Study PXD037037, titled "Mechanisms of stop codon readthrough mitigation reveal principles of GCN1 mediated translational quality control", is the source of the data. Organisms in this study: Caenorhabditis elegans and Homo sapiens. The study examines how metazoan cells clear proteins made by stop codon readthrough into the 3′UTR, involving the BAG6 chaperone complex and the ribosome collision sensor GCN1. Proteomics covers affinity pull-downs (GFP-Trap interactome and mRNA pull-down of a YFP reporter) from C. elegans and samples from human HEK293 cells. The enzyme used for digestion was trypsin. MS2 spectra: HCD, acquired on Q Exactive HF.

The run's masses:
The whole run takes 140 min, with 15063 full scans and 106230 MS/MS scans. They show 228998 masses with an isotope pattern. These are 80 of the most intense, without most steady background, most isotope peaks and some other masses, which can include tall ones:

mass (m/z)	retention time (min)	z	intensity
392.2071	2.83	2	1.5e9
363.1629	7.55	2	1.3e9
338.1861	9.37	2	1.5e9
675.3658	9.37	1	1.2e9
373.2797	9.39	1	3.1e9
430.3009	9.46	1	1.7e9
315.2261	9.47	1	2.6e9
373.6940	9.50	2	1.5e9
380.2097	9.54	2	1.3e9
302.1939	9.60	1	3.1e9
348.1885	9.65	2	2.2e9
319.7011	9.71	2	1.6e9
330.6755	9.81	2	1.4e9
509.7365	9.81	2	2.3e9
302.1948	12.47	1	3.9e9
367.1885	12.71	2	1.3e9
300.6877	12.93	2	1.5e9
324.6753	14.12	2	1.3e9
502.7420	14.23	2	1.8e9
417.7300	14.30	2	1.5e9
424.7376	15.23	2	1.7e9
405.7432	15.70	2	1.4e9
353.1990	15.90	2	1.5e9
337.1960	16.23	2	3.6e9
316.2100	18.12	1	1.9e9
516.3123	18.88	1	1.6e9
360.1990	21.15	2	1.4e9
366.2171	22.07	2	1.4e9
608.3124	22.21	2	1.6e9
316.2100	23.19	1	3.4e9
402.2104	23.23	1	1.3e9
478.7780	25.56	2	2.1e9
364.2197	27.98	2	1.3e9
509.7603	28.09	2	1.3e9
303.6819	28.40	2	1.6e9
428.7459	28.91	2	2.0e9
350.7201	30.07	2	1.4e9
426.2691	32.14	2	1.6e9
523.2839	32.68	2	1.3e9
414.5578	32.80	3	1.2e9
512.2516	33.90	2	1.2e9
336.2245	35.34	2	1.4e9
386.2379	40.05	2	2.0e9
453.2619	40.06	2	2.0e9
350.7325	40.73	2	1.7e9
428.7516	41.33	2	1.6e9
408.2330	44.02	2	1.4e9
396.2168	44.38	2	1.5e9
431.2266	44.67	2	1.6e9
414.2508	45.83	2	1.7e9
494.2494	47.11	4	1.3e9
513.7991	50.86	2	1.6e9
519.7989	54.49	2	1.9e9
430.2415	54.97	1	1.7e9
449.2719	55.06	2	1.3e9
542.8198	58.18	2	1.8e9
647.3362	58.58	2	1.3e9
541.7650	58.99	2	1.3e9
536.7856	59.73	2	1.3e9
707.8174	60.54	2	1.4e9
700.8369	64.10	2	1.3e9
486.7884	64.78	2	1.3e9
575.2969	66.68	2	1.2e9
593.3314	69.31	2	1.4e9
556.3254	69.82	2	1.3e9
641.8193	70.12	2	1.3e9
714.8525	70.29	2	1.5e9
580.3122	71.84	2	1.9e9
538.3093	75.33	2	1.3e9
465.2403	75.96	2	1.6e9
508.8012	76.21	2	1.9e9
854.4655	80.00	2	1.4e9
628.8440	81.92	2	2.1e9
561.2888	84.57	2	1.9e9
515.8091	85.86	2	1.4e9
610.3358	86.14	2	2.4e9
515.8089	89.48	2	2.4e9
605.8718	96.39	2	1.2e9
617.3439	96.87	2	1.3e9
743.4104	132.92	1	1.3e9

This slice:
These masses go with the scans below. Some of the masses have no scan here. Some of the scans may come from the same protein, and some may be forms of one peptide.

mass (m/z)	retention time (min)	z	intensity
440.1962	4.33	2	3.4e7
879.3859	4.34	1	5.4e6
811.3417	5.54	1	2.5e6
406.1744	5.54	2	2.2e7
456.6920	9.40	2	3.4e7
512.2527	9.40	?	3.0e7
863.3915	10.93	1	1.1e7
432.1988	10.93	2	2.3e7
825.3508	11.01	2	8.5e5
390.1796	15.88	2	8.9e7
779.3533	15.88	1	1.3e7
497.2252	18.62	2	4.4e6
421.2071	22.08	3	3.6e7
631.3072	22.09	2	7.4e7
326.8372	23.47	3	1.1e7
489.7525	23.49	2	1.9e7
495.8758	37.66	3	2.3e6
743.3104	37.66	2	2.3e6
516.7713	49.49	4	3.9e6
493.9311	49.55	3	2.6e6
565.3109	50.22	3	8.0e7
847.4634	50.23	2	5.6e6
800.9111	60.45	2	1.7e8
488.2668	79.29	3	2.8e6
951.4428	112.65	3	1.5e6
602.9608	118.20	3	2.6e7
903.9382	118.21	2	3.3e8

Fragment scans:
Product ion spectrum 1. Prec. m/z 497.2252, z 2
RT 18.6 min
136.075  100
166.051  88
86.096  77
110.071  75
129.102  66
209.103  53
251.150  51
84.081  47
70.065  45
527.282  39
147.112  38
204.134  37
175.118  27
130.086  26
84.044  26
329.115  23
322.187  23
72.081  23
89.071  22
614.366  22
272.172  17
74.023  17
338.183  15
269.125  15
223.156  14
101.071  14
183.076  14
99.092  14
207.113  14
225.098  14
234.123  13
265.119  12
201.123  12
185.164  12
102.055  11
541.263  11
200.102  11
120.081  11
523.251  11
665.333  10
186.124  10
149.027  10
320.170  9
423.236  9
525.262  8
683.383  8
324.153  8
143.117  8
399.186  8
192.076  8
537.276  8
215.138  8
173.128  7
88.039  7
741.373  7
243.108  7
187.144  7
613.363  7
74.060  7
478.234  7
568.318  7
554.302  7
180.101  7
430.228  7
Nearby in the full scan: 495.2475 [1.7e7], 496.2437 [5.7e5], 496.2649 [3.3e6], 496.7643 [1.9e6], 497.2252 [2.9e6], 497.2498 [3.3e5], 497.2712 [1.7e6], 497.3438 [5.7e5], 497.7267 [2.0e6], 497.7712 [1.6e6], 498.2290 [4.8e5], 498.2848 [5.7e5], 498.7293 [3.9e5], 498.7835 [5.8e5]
Assignments: y1 166.051; y2 329.115; b2 209.103; b3 322.187; b4 423.236; b5 537.276; b6 665.333; y1-CH4SO 102.055; y2-CH4SO 265.119; immonium T 74.060; immonium Q-NH3 84.044; immonium L/I 86.096; immonium Q 101.071; immonium H 110.071; immonium Y 136.075
Possible peptides:
1. AHLTNQYM(ox) 99%
Protein: Polyadenylate-binding protein 1 (PABPC1, P11940, Homo sapiens) (or a close relative)

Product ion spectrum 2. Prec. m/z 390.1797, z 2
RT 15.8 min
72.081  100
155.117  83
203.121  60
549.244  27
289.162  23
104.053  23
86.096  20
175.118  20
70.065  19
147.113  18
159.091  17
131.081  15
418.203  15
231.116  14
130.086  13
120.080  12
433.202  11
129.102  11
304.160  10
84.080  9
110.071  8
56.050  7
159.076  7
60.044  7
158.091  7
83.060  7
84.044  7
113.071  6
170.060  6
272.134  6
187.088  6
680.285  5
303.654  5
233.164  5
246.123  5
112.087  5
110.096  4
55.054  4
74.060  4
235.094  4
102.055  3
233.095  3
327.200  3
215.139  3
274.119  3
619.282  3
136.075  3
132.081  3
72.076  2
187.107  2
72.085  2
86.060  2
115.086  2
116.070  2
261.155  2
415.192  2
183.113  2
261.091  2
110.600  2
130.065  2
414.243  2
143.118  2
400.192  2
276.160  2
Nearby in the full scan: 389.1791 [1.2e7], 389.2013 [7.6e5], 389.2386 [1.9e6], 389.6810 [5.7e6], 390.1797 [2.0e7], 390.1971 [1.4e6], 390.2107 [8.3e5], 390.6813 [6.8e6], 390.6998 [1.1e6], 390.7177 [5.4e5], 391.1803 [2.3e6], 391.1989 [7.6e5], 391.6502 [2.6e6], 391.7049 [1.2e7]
Assignments: y1 175.118; y3 289.162; y4 418.203; y5 549.244; y6 680.285; b2 231.116; y1-NH3 158.091; y3-NH3 272.134; y4-H2O 400.192; a2 203.121; internal ME-CO 233.095; internal ME 261.091; immonium V 72.081; immonium E-H2O 84.044; immonium E 102.055; immonium M 104.053; immonium R-NH3 112.087
Possible peptides:
1. VMMEGGR 99%
Protein: Polyadenylate-binding protein 1 (PABPC1, P11940, Homo sapiens) (or a close relative)

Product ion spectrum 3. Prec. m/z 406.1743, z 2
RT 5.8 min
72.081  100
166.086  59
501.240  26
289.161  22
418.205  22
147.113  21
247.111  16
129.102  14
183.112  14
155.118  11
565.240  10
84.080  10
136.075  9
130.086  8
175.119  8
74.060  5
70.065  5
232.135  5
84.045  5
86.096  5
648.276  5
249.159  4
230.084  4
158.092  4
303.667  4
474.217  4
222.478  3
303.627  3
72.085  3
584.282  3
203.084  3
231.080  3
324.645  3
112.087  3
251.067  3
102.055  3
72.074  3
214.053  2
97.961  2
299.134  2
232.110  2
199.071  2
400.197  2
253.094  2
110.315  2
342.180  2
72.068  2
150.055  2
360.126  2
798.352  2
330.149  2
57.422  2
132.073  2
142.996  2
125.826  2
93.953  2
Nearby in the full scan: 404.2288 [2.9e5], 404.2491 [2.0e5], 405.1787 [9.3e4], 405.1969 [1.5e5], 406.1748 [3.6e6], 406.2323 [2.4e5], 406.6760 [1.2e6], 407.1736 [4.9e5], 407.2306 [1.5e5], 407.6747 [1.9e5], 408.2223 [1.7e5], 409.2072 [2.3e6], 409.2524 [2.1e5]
Compared with scan 2, the neutral mass is about 31.99 Da heavier. Shared peaks include scan 2's y1, y3 and y4.
Assignments: y1 175.119; y3 289.161; y4 418.205; y5 565.240; b2 247.111; y1-NH3 158.092; y4-H2O 400.197; y5-CH4SO 501.240; y6-CH4SO 648.276; b2-CH4SO 183.112; b3-CH4SO 330.149; immonium V 72.081; immonium E-H2O 84.045; immonium E 102.055; immonium R-NH3 112.087
Possible peptides:
1. VM(ox)M(ox)EGGR 99%
Protein: Polyadenylate-binding protein 1 (PABPC1, P11940, Homo sapiens) (or a close relative)

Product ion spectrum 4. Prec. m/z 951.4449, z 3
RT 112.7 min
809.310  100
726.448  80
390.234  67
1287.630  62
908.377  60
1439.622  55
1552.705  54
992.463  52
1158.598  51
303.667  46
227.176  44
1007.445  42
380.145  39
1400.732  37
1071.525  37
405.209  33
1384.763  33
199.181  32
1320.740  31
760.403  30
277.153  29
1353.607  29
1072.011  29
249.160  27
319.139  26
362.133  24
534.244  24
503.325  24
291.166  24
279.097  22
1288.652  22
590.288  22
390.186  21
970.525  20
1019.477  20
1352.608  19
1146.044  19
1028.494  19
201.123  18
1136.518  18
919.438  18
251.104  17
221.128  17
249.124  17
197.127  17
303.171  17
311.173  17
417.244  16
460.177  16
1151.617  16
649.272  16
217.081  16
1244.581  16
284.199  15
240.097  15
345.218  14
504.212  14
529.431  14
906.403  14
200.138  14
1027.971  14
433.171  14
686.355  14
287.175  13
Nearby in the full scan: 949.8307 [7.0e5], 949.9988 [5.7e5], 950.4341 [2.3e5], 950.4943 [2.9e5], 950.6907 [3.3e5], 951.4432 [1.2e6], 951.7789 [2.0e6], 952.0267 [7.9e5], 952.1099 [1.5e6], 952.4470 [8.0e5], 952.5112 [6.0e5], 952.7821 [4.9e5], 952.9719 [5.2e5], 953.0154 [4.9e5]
Assignments: y3 291.166; y4 405.209; y5 534.244; y6 649.272; y7 809.310; y8 908.377; y9 1007.445; y12 1439.622; y13 1552.705; y17^2 992.463; y18^2 1027.971; b24^2 1353.607; y18-NH3^2 1019.477; y20-NH3^2 1136.518; internal FGN 319.139; internal YDT-H2O 362.133; internal YDT 380.145
Possible peptides:
1. ALYDTFSAFGNILSC(cam)K(cam)VVC(cam)DENGSK 75%
Protein: Polyadenylate-binding protein 1 (PABPC1, P11940, Homo sapiens) (or a close relative), if the peptide is right

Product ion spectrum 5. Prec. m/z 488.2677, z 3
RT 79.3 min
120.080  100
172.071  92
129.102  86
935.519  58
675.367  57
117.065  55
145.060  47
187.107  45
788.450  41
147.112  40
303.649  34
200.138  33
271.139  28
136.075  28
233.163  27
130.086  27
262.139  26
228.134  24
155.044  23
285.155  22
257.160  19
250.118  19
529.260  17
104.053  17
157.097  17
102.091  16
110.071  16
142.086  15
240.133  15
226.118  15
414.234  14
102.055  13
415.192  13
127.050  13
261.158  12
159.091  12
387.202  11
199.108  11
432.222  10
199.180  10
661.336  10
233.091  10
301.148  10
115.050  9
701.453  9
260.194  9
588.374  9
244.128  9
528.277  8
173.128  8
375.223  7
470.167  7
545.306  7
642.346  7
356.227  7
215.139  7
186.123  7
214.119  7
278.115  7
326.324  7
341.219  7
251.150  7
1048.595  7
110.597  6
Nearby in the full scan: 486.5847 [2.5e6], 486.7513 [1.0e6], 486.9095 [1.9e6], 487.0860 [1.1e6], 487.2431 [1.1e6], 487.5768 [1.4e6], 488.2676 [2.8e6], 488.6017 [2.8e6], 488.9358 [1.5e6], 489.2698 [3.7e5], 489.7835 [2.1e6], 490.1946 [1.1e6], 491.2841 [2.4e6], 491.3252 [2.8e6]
Assignments: y1 147.112; y2 262.139; y3 375.223; y5 675.367; y6 788.450; y7 935.519; y8 1048.595; b2 145.060; b3 244.128; b4 301.148; b5 415.192; b6 528.277; y1-H2O 129.102; y1-NH3 130.086; b2-H2O 127.050; b3-H2O 226.118; a2 117.065; internal GVG 214.119; internal VGN 271.139; internal GNI 285.155; internal IK(cm)N 414.234; internal GNIF 432.222; internal K(cm)NLD 529.260; immonium F 120.080
Possible peptides:
1. SGVGNIFIK(cm)NLDK 70%
Protein: Polyadenylate-binding protein 1 (PABPC1, P11940, Homo sapiens) (or a close relative), if the peptide is right

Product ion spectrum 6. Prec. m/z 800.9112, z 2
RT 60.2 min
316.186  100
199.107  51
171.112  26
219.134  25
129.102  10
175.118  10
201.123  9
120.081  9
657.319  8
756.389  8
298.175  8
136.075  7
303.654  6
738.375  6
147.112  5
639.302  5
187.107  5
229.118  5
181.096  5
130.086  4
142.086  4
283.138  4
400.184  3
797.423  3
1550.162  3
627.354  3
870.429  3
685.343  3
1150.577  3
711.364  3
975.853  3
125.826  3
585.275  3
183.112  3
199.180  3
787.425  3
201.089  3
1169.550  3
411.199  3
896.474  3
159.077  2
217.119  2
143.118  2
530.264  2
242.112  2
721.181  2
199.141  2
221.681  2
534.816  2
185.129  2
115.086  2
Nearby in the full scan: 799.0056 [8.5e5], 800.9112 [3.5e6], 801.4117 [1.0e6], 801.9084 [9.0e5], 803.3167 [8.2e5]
Assignments: y2 219.134; y3 316.186; b2 201.089; b4 400.184; b6 657.319; b7 756.389; b8 870.429; y2-H2O 201.123; y3-H2O 298.175; b6-H2O 639.302; b7-H2O 738.375; b12-NH3 1169.550; b12-NH3^2 585.275; internal AV-CO 143.118; internal SA 159.077; internal AV 171.112; internal PT-H2O 181.096; internal PT 199.107
Possible peptides:
1. EAAQK(cm)AVNSATGVPTV 40%
Protein: Polyadenylate-binding protein 1 (PABPC1, P11940, Homo sapiens), if the peptide is right

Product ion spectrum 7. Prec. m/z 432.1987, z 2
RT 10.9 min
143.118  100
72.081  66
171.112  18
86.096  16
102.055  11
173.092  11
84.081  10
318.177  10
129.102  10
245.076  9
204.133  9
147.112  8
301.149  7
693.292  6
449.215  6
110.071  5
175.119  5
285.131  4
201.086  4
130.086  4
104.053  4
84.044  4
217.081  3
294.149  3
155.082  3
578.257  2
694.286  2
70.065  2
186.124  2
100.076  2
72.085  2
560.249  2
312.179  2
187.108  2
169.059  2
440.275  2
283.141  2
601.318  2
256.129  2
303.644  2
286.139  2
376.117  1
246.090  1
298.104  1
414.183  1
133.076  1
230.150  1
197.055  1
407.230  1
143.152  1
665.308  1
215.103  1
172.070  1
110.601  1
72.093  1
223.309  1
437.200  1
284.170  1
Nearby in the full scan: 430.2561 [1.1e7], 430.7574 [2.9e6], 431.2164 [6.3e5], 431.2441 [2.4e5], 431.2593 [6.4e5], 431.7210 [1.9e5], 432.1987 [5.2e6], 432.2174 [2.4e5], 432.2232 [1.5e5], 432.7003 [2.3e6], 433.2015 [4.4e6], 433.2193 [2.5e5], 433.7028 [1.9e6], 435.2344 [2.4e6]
Assignments: y1 147.112; y2 204.133; y3 318.177; y4 449.215; y5 578.257; b2 171.112; b3 286.139; y1-H2O 129.102; y1-NH3 130.086; y2-H2O 186.124; y2-NH3 187.108; y3-NH3 301.149; y5-H2O 560.249; a2 143.118; internal NG 172.070; internal VD 215.103; internal DE-CO 217.081; internal DE 245.076; internal MN 246.090; internal DEM 376.117; immonium V 72.081; immonium E-H2O 84.044; immonium K-NH3 84.081; immonium E 102.055; immonium M 104.053
Possible peptides:
1. AVDEMNGK 99%
Protein: Polyadenylate-binding protein 1 (PABPC1, P11940, Homo sapiens) (or a close relative)

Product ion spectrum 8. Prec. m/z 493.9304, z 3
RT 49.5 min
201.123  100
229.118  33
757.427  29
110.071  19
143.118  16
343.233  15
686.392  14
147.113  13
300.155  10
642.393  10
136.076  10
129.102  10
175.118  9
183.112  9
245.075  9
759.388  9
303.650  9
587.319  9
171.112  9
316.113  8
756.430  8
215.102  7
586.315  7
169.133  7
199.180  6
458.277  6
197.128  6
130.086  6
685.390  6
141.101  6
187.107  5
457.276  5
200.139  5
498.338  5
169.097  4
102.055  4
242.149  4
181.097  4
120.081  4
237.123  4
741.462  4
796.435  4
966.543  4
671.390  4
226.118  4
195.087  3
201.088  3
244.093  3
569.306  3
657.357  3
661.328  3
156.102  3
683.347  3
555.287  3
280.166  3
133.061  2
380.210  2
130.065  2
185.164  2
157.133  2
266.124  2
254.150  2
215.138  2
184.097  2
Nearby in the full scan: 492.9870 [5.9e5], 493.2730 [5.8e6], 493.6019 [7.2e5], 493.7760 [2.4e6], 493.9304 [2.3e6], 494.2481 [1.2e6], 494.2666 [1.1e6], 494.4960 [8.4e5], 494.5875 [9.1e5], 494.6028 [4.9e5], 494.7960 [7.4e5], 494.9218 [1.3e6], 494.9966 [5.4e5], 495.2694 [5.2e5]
Assignments: y1 147.113; y5 555.287; y6 683.347; y7 796.435; y9 966.543; b2 215.102; y1-H2O 129.102; y1-NH3 130.086; y2-H2O 200.139; y2-NH3 201.123; a2 187.107; internal AVA 242.149; internal EAV 300.155; internal DEA 316.113; immonium E 102.055; immonium H 110.071
Possible peptides:
1. VDEAVAVLQAHQ(deam)AK 70%
Protein: Polyadenylate-binding protein 1 (PABPC1, P11940, Homo sapiens) (or a close relative), if the peptide is right

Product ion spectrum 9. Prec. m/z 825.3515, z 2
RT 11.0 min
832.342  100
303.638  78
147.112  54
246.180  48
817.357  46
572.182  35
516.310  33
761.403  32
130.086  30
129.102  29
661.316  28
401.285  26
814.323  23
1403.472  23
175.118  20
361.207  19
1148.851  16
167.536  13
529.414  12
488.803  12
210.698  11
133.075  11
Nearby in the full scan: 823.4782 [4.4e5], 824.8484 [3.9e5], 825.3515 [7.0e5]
Assignments: y1 147.112; y2 246.180; y3 361.207; y7 817.357; b7 832.342; y1-H2O 129.102; y1-NH3 130.086; b7-H2O 814.323; internal PEDDD 572.182
Possible peptides:
1. ESRQESDPEDDDVK as its M+1 isotope 90%
Protein: Pinin (PNN, Q9H307, Homo sapiens)

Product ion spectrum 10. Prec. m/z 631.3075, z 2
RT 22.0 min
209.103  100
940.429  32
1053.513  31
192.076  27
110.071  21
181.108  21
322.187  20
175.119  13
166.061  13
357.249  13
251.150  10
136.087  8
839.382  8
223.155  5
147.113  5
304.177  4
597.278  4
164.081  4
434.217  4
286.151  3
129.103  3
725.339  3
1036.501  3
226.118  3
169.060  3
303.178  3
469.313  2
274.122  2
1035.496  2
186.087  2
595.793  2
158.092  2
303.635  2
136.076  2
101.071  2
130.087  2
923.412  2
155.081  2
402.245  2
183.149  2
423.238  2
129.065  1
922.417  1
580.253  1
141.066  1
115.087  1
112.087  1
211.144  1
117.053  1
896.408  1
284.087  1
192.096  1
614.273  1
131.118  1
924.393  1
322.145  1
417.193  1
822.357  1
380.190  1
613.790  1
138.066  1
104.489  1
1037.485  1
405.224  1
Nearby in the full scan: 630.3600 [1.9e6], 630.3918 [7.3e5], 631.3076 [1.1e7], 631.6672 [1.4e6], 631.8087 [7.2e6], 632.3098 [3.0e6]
Against scan 1, this peptide measures about 268.16 Da heavier. The peaks in common include that scan's b2, b3 and b4. Shifted by that mass: scan 1's y1 to 434.217 (y3 here), y2 to 597.278 (y4 here).
Assignments: y1 175.119; y2 303.178; y3 434.217; y4 597.278; y5 725.339; y6 839.382; y7 940.429; y8 1053.513; y9^2 595.793; b2 209.103; b3 322.187; b4 423.238; y1-NH3 158.092; y2-NH3 286.151; y3-NH3 417.193; y4-NH3 580.253; y6-NH3 822.357; y7-H2O 922.417; y8-H2O 1035.496; b3-H2O 304.177; b4-H2O 405.224; a2 181.108; internal HL-CO 223.155; internal HL 251.150; immonium Q 101.071; immonium H 110.071; immonium R-NH3 112.087; immonium Y 136.076; y8-H2O isotope 1036.501
Possible peptides:
1. AHLTNQYMQR 99%
Protein: Polyadenylate-binding protein 1 (PABPC1, P11940, Homo sapiens) (or a close relative)

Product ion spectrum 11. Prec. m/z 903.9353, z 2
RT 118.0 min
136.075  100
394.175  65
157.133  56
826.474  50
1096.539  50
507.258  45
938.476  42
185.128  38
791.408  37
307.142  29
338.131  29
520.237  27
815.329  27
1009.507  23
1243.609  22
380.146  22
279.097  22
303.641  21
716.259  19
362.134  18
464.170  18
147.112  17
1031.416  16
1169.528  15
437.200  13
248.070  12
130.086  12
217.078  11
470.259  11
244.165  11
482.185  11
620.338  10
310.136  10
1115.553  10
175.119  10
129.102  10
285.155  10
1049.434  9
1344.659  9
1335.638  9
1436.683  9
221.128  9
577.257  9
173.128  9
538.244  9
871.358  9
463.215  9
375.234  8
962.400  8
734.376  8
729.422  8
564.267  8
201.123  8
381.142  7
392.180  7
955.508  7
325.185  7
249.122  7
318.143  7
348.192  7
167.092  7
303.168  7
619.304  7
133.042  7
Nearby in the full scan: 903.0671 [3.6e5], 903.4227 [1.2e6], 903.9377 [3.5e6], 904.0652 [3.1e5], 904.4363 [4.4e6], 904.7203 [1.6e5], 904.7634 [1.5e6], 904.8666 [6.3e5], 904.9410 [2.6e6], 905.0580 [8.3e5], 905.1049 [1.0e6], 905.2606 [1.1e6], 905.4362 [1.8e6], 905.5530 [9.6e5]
Assignments: y1 147.112; y2 307.142; y3 394.175; y4 507.258; y5 620.338; y6 734.376; y7 791.408; y8 938.476; y9 1009.507; y10 1096.539; y11 1243.609; y12 1344.659; b2 185.128; b3 348.192; b4 463.215; b5 564.267; y1-H2O 129.102; y1-NH3 130.086; b11-H2O 1169.528; a2 157.133; internal LS-CO 173.128; internal LS 201.123; internal TF-CO 221.128; internal SC(cam) 248.070; internal TF 249.122; internal YD 279.097; internal GNI 285.155; internal YDT-H2O 362.134; internal YDT 380.146; internal LYD 392.180; immonium C(cam) 133.042; immonium Y 136.075
Possible peptides:
1. ALYDTFSAFGNILSC(cam)K 99%
Protein: Polyadenylate-binding protein 1 (PABPC1, P11940, Homo sapiens) (or a close relative)

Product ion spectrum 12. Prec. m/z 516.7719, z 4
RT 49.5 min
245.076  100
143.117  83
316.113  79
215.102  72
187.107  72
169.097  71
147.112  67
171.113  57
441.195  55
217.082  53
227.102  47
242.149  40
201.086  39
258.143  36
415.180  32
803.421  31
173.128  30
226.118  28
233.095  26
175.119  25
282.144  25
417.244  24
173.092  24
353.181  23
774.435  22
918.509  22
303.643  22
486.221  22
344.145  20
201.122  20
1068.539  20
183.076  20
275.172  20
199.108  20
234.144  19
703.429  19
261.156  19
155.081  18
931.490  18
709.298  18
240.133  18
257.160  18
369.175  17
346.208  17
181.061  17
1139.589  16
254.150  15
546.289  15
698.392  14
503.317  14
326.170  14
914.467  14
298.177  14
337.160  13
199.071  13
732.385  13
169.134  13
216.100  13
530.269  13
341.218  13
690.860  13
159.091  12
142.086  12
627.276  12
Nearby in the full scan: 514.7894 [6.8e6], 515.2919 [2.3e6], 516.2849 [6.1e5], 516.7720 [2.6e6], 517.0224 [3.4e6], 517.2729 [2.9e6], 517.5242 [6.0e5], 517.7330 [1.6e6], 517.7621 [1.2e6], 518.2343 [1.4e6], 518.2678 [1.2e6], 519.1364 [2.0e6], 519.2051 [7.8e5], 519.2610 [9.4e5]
Assignments: y1 147.112; y2 275.172; y3 346.208; y4 417.244; y5 546.289; y6 732.385; y7 803.421; y8 931.490; y9 1068.539; y10 1139.589; y12^2 690.860; b2 215.102; b3 344.145; b4 415.180; y2-H2O 257.160; y2-NH3 258.143; y8-NH3 914.467; a2 187.107; internal AVA 242.149; internal DEA 316.113; internal QAH 337.160; internal VLQ 341.218
Possible peptides:
1. VDEAVAVLQAHQAK(cm)EAAQK 75%
Protein: Polyadenylate-binding protein 1 (PABPC1, P11940, Homo sapiens), if the peptide is right

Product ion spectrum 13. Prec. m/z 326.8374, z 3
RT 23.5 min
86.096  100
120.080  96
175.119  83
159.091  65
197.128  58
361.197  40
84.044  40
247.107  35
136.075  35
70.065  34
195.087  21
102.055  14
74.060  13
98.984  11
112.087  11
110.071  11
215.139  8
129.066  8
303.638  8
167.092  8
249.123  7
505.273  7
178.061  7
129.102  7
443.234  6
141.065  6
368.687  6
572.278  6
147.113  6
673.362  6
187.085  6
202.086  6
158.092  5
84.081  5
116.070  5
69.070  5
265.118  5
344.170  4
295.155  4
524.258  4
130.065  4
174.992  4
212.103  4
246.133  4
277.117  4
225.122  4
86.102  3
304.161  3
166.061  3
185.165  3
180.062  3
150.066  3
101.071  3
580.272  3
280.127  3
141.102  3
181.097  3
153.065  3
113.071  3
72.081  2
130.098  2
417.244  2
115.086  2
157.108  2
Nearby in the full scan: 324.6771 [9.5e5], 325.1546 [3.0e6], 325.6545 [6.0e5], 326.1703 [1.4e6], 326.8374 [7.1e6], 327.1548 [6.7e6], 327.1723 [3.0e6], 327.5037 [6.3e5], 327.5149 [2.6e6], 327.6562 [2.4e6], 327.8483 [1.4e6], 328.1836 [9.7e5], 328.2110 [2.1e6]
Assignments: y1 175.119; y4^2 295.155; y5^2 368.687; y1-H2O 157.108; y1-NH3 158.092; y3-NH3 443.234; y4-NH3 572.278; b2-H2O 225.122; a1 102.055; a2 215.139; immonium E-H2O 84.044; immonium L/I 86.096; immonium R-NH3 112.087; immonium F 120.080
Possible peptides:
1. ELFEERR 90%
Protein: Pinin (PNN, Q9H307, Homo sapiens)

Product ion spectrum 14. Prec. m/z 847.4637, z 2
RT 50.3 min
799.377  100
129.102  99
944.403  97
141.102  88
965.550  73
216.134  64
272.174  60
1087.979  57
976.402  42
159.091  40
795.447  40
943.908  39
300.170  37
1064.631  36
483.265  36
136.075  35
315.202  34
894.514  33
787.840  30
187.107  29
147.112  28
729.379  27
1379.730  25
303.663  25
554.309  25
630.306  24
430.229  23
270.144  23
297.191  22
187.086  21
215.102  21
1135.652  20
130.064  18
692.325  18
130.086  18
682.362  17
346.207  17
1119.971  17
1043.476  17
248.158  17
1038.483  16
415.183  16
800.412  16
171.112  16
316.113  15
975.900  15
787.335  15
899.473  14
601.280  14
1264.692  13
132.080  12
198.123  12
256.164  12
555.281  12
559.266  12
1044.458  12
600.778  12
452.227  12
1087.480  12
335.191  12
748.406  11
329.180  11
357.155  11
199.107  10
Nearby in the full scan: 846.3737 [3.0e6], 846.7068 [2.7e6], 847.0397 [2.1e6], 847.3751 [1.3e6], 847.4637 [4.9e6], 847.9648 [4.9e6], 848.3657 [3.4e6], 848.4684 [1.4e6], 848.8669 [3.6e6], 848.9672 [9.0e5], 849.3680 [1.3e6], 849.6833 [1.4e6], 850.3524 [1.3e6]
Assignments: y1 147.112; y3 346.207; y4 483.265; y5 554.309; y6 682.362; y7 795.447; y8 894.514; y9 965.550; y10 1064.631; y11 1135.652; y12 1264.692; y13 1379.730; b2 216.134; b3 315.202; b4 430.229; b5 559.266; b6 630.306; b7 729.379; b8 800.412; b9 899.473; y1-H2O 129.102; y1-NH3 130.086; y3-NH3 329.180; b2-H2O 198.123; b2-NH3 199.107; b3-H2O 297.191; internal DEA 316.113; internal VDEA 415.183
Possible peptides:
1. SKVDEAVAVLQAHQAK 99%
Protein: Polyadenylate-binding protein 1 (PABPC1, P11940, Homo sapiens) (or a close relative)

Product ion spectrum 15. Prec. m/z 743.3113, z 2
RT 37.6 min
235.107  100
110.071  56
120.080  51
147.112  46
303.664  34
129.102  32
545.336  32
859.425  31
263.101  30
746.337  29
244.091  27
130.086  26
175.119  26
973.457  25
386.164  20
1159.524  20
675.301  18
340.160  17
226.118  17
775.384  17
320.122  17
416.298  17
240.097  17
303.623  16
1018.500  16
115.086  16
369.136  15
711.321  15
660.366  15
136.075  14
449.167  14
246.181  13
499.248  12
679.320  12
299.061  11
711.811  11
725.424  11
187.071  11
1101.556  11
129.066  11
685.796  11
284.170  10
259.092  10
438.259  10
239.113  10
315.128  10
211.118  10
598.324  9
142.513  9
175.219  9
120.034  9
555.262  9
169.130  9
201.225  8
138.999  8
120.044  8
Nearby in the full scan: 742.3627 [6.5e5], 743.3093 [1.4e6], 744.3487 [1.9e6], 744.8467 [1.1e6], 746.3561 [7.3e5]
Assignments: y1 147.112; y3 416.298; y4 545.336; y5 660.366; y6 775.384; y11^2 685.796; b2 263.101; b3 320.122; b4 449.167; y1-H2O 129.102; y1-NH3 130.086; y8-CH4SO 973.457; y10-CH4SO 1159.524; a2 235.107; immonium F 120.080
Possible peptides:
1. N(deam)FGEDM(ox)DDERLK 99%
Protein: Polyadenylate-binding protein 1 (PABPC1, P11940, Homo sapiens) (or a close relative)

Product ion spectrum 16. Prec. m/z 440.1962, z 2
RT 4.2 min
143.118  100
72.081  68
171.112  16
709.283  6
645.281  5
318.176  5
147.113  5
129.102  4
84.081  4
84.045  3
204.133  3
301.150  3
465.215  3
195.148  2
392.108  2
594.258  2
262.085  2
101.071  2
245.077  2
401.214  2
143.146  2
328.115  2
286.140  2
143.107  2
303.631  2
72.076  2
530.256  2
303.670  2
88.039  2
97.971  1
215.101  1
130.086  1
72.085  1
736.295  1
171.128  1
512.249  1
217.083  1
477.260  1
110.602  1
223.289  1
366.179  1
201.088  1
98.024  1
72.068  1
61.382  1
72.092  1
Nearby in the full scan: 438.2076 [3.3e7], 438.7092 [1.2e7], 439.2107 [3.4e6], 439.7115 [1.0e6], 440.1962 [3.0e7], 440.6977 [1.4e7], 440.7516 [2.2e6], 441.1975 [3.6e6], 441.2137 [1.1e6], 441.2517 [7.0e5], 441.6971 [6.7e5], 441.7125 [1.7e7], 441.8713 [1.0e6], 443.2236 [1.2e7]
Relative to scan 7, this peptide measures about 16.00 Da heavier. Shared peaks include that scan's b2, b3, y1, y2 and y3. Moved by the same mass: that scan's y4 to 465.215, y5 to 594.258.
Assignments: y1 147.113; y2 204.133; y3 318.176; y4 465.215; y5 594.258; y6 709.283; b2 171.112; b3 286.140; y1-H2O 129.102; y1-NH3 130.086; y3-NH3 301.150; y4-CH4SO 401.214; y5-CH4SO 530.256; y6-CH4SO 645.281; a2 143.118; internal VD 215.101; internal DE-CO 217.083; internal DE 245.077; internal M(ox)N 262.085; immonium V 72.081; immonium E-H2O 84.045; immonium K-NH3 84.081; immonium D 88.039
Possible peptides:
1. AVDEM(ox)NGK 99%
Protein: Polyadenylate-binding protein 1 (PABPC1, P11940, Homo sapiens) (or a close relative)

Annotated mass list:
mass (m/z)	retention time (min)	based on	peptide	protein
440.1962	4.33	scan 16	AVDEM(ox)NGK	PABPC1 (or a close relative)
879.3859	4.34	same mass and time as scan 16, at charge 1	AVDEM(ox)NGK	PABPC1 (or a close relative)
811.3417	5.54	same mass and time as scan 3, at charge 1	VM(ox)M(ox)EGGR	PABPC1 (or a close relative)
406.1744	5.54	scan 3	VM(ox)M(ox)EGGR	PABPC1 (or a close relative)
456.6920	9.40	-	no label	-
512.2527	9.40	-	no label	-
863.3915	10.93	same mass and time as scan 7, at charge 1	AVDEMNGK	PABPC1 (or a close relative)
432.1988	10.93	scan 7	AVDEMNGK	PABPC1 (or a close relative)
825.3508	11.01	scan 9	ESRQESDPEDDDVK as its M+1 isotope	PNN
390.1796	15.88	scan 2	VMMEGGR	PABPC1 (or a close relative)
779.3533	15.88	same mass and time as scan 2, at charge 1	VMMEGGR	PABPC1 (or a close relative)
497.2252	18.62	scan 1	AHLTNQYM(ox)	PABPC1 (or a close relative)
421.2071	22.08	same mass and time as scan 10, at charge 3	AHLTNQYMQR	PABPC1 (or a close relative)
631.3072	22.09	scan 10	AHLTNQYMQR	PABPC1 (or a close relative)
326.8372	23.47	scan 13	ELFEERR	PNN
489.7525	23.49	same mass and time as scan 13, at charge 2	ELFEERR	PNN
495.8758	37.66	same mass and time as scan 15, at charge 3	N(deam)FGEDM(ox)DDERLK	PABPC1 (or a close relative)
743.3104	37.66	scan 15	N(deam)FGEDM(ox)DDERLK	PABPC1 (or a close relative)
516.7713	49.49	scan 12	VDEAVAVLQAHQAK(cm)EAAQK (uncertain)	PABPC1, if the peptide is right
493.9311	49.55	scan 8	VDEAVAVLQAHQ(deam)AK (uncertain)	PABPC1 (or a close relative), if the peptide is right
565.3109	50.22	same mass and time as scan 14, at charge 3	SKVDEAVAVLQAHQAK	PABPC1 (or a close relative)
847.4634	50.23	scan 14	SKVDEAVAVLQAHQAK	PABPC1 (or a close relative)
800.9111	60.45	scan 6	EAAQK(cm)AVNSATGVPTV (only a guess)	PABPC1, if the peptide is right
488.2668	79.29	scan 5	SGVGNIFIK(cm)NLDK (uncertain)	PABPC1 (or a close relative), if the peptide is right
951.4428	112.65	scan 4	ALYDTFSAFGNILSC(cam)K(cam)VVC(cam)DENGSK (uncertain)	PABPC1 (or a close relative), if the peptide is right
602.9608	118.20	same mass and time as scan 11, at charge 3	ALYDTFSAFGNILSC(cam)K	PABPC1 (or a close relative)
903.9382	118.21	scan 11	ALYDTFSAFGNILSC(cam)K	PABPC1 (or a close relative)

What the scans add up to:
- Scans 1, 2, 3, 7, 10, 11, 14, 15 and 16: 7 peptides of Polyadenylate-binding protein 1 (PABPC1, P11940, Homo sapiens). These scans cover residues 114-129, 197-208, 247-254, 325-331, 376-385 and 605-620 of its 636 residues. Each could also come from a close relative. Scans 4, 5, 6, 8 and 12 may belong here too.
- Scans 9 and 13: 2 peptides of Pinin (PNN, Q9H307, Homo sapiens). These scans cover residues 95-108 and 194-200 of its 717 residues.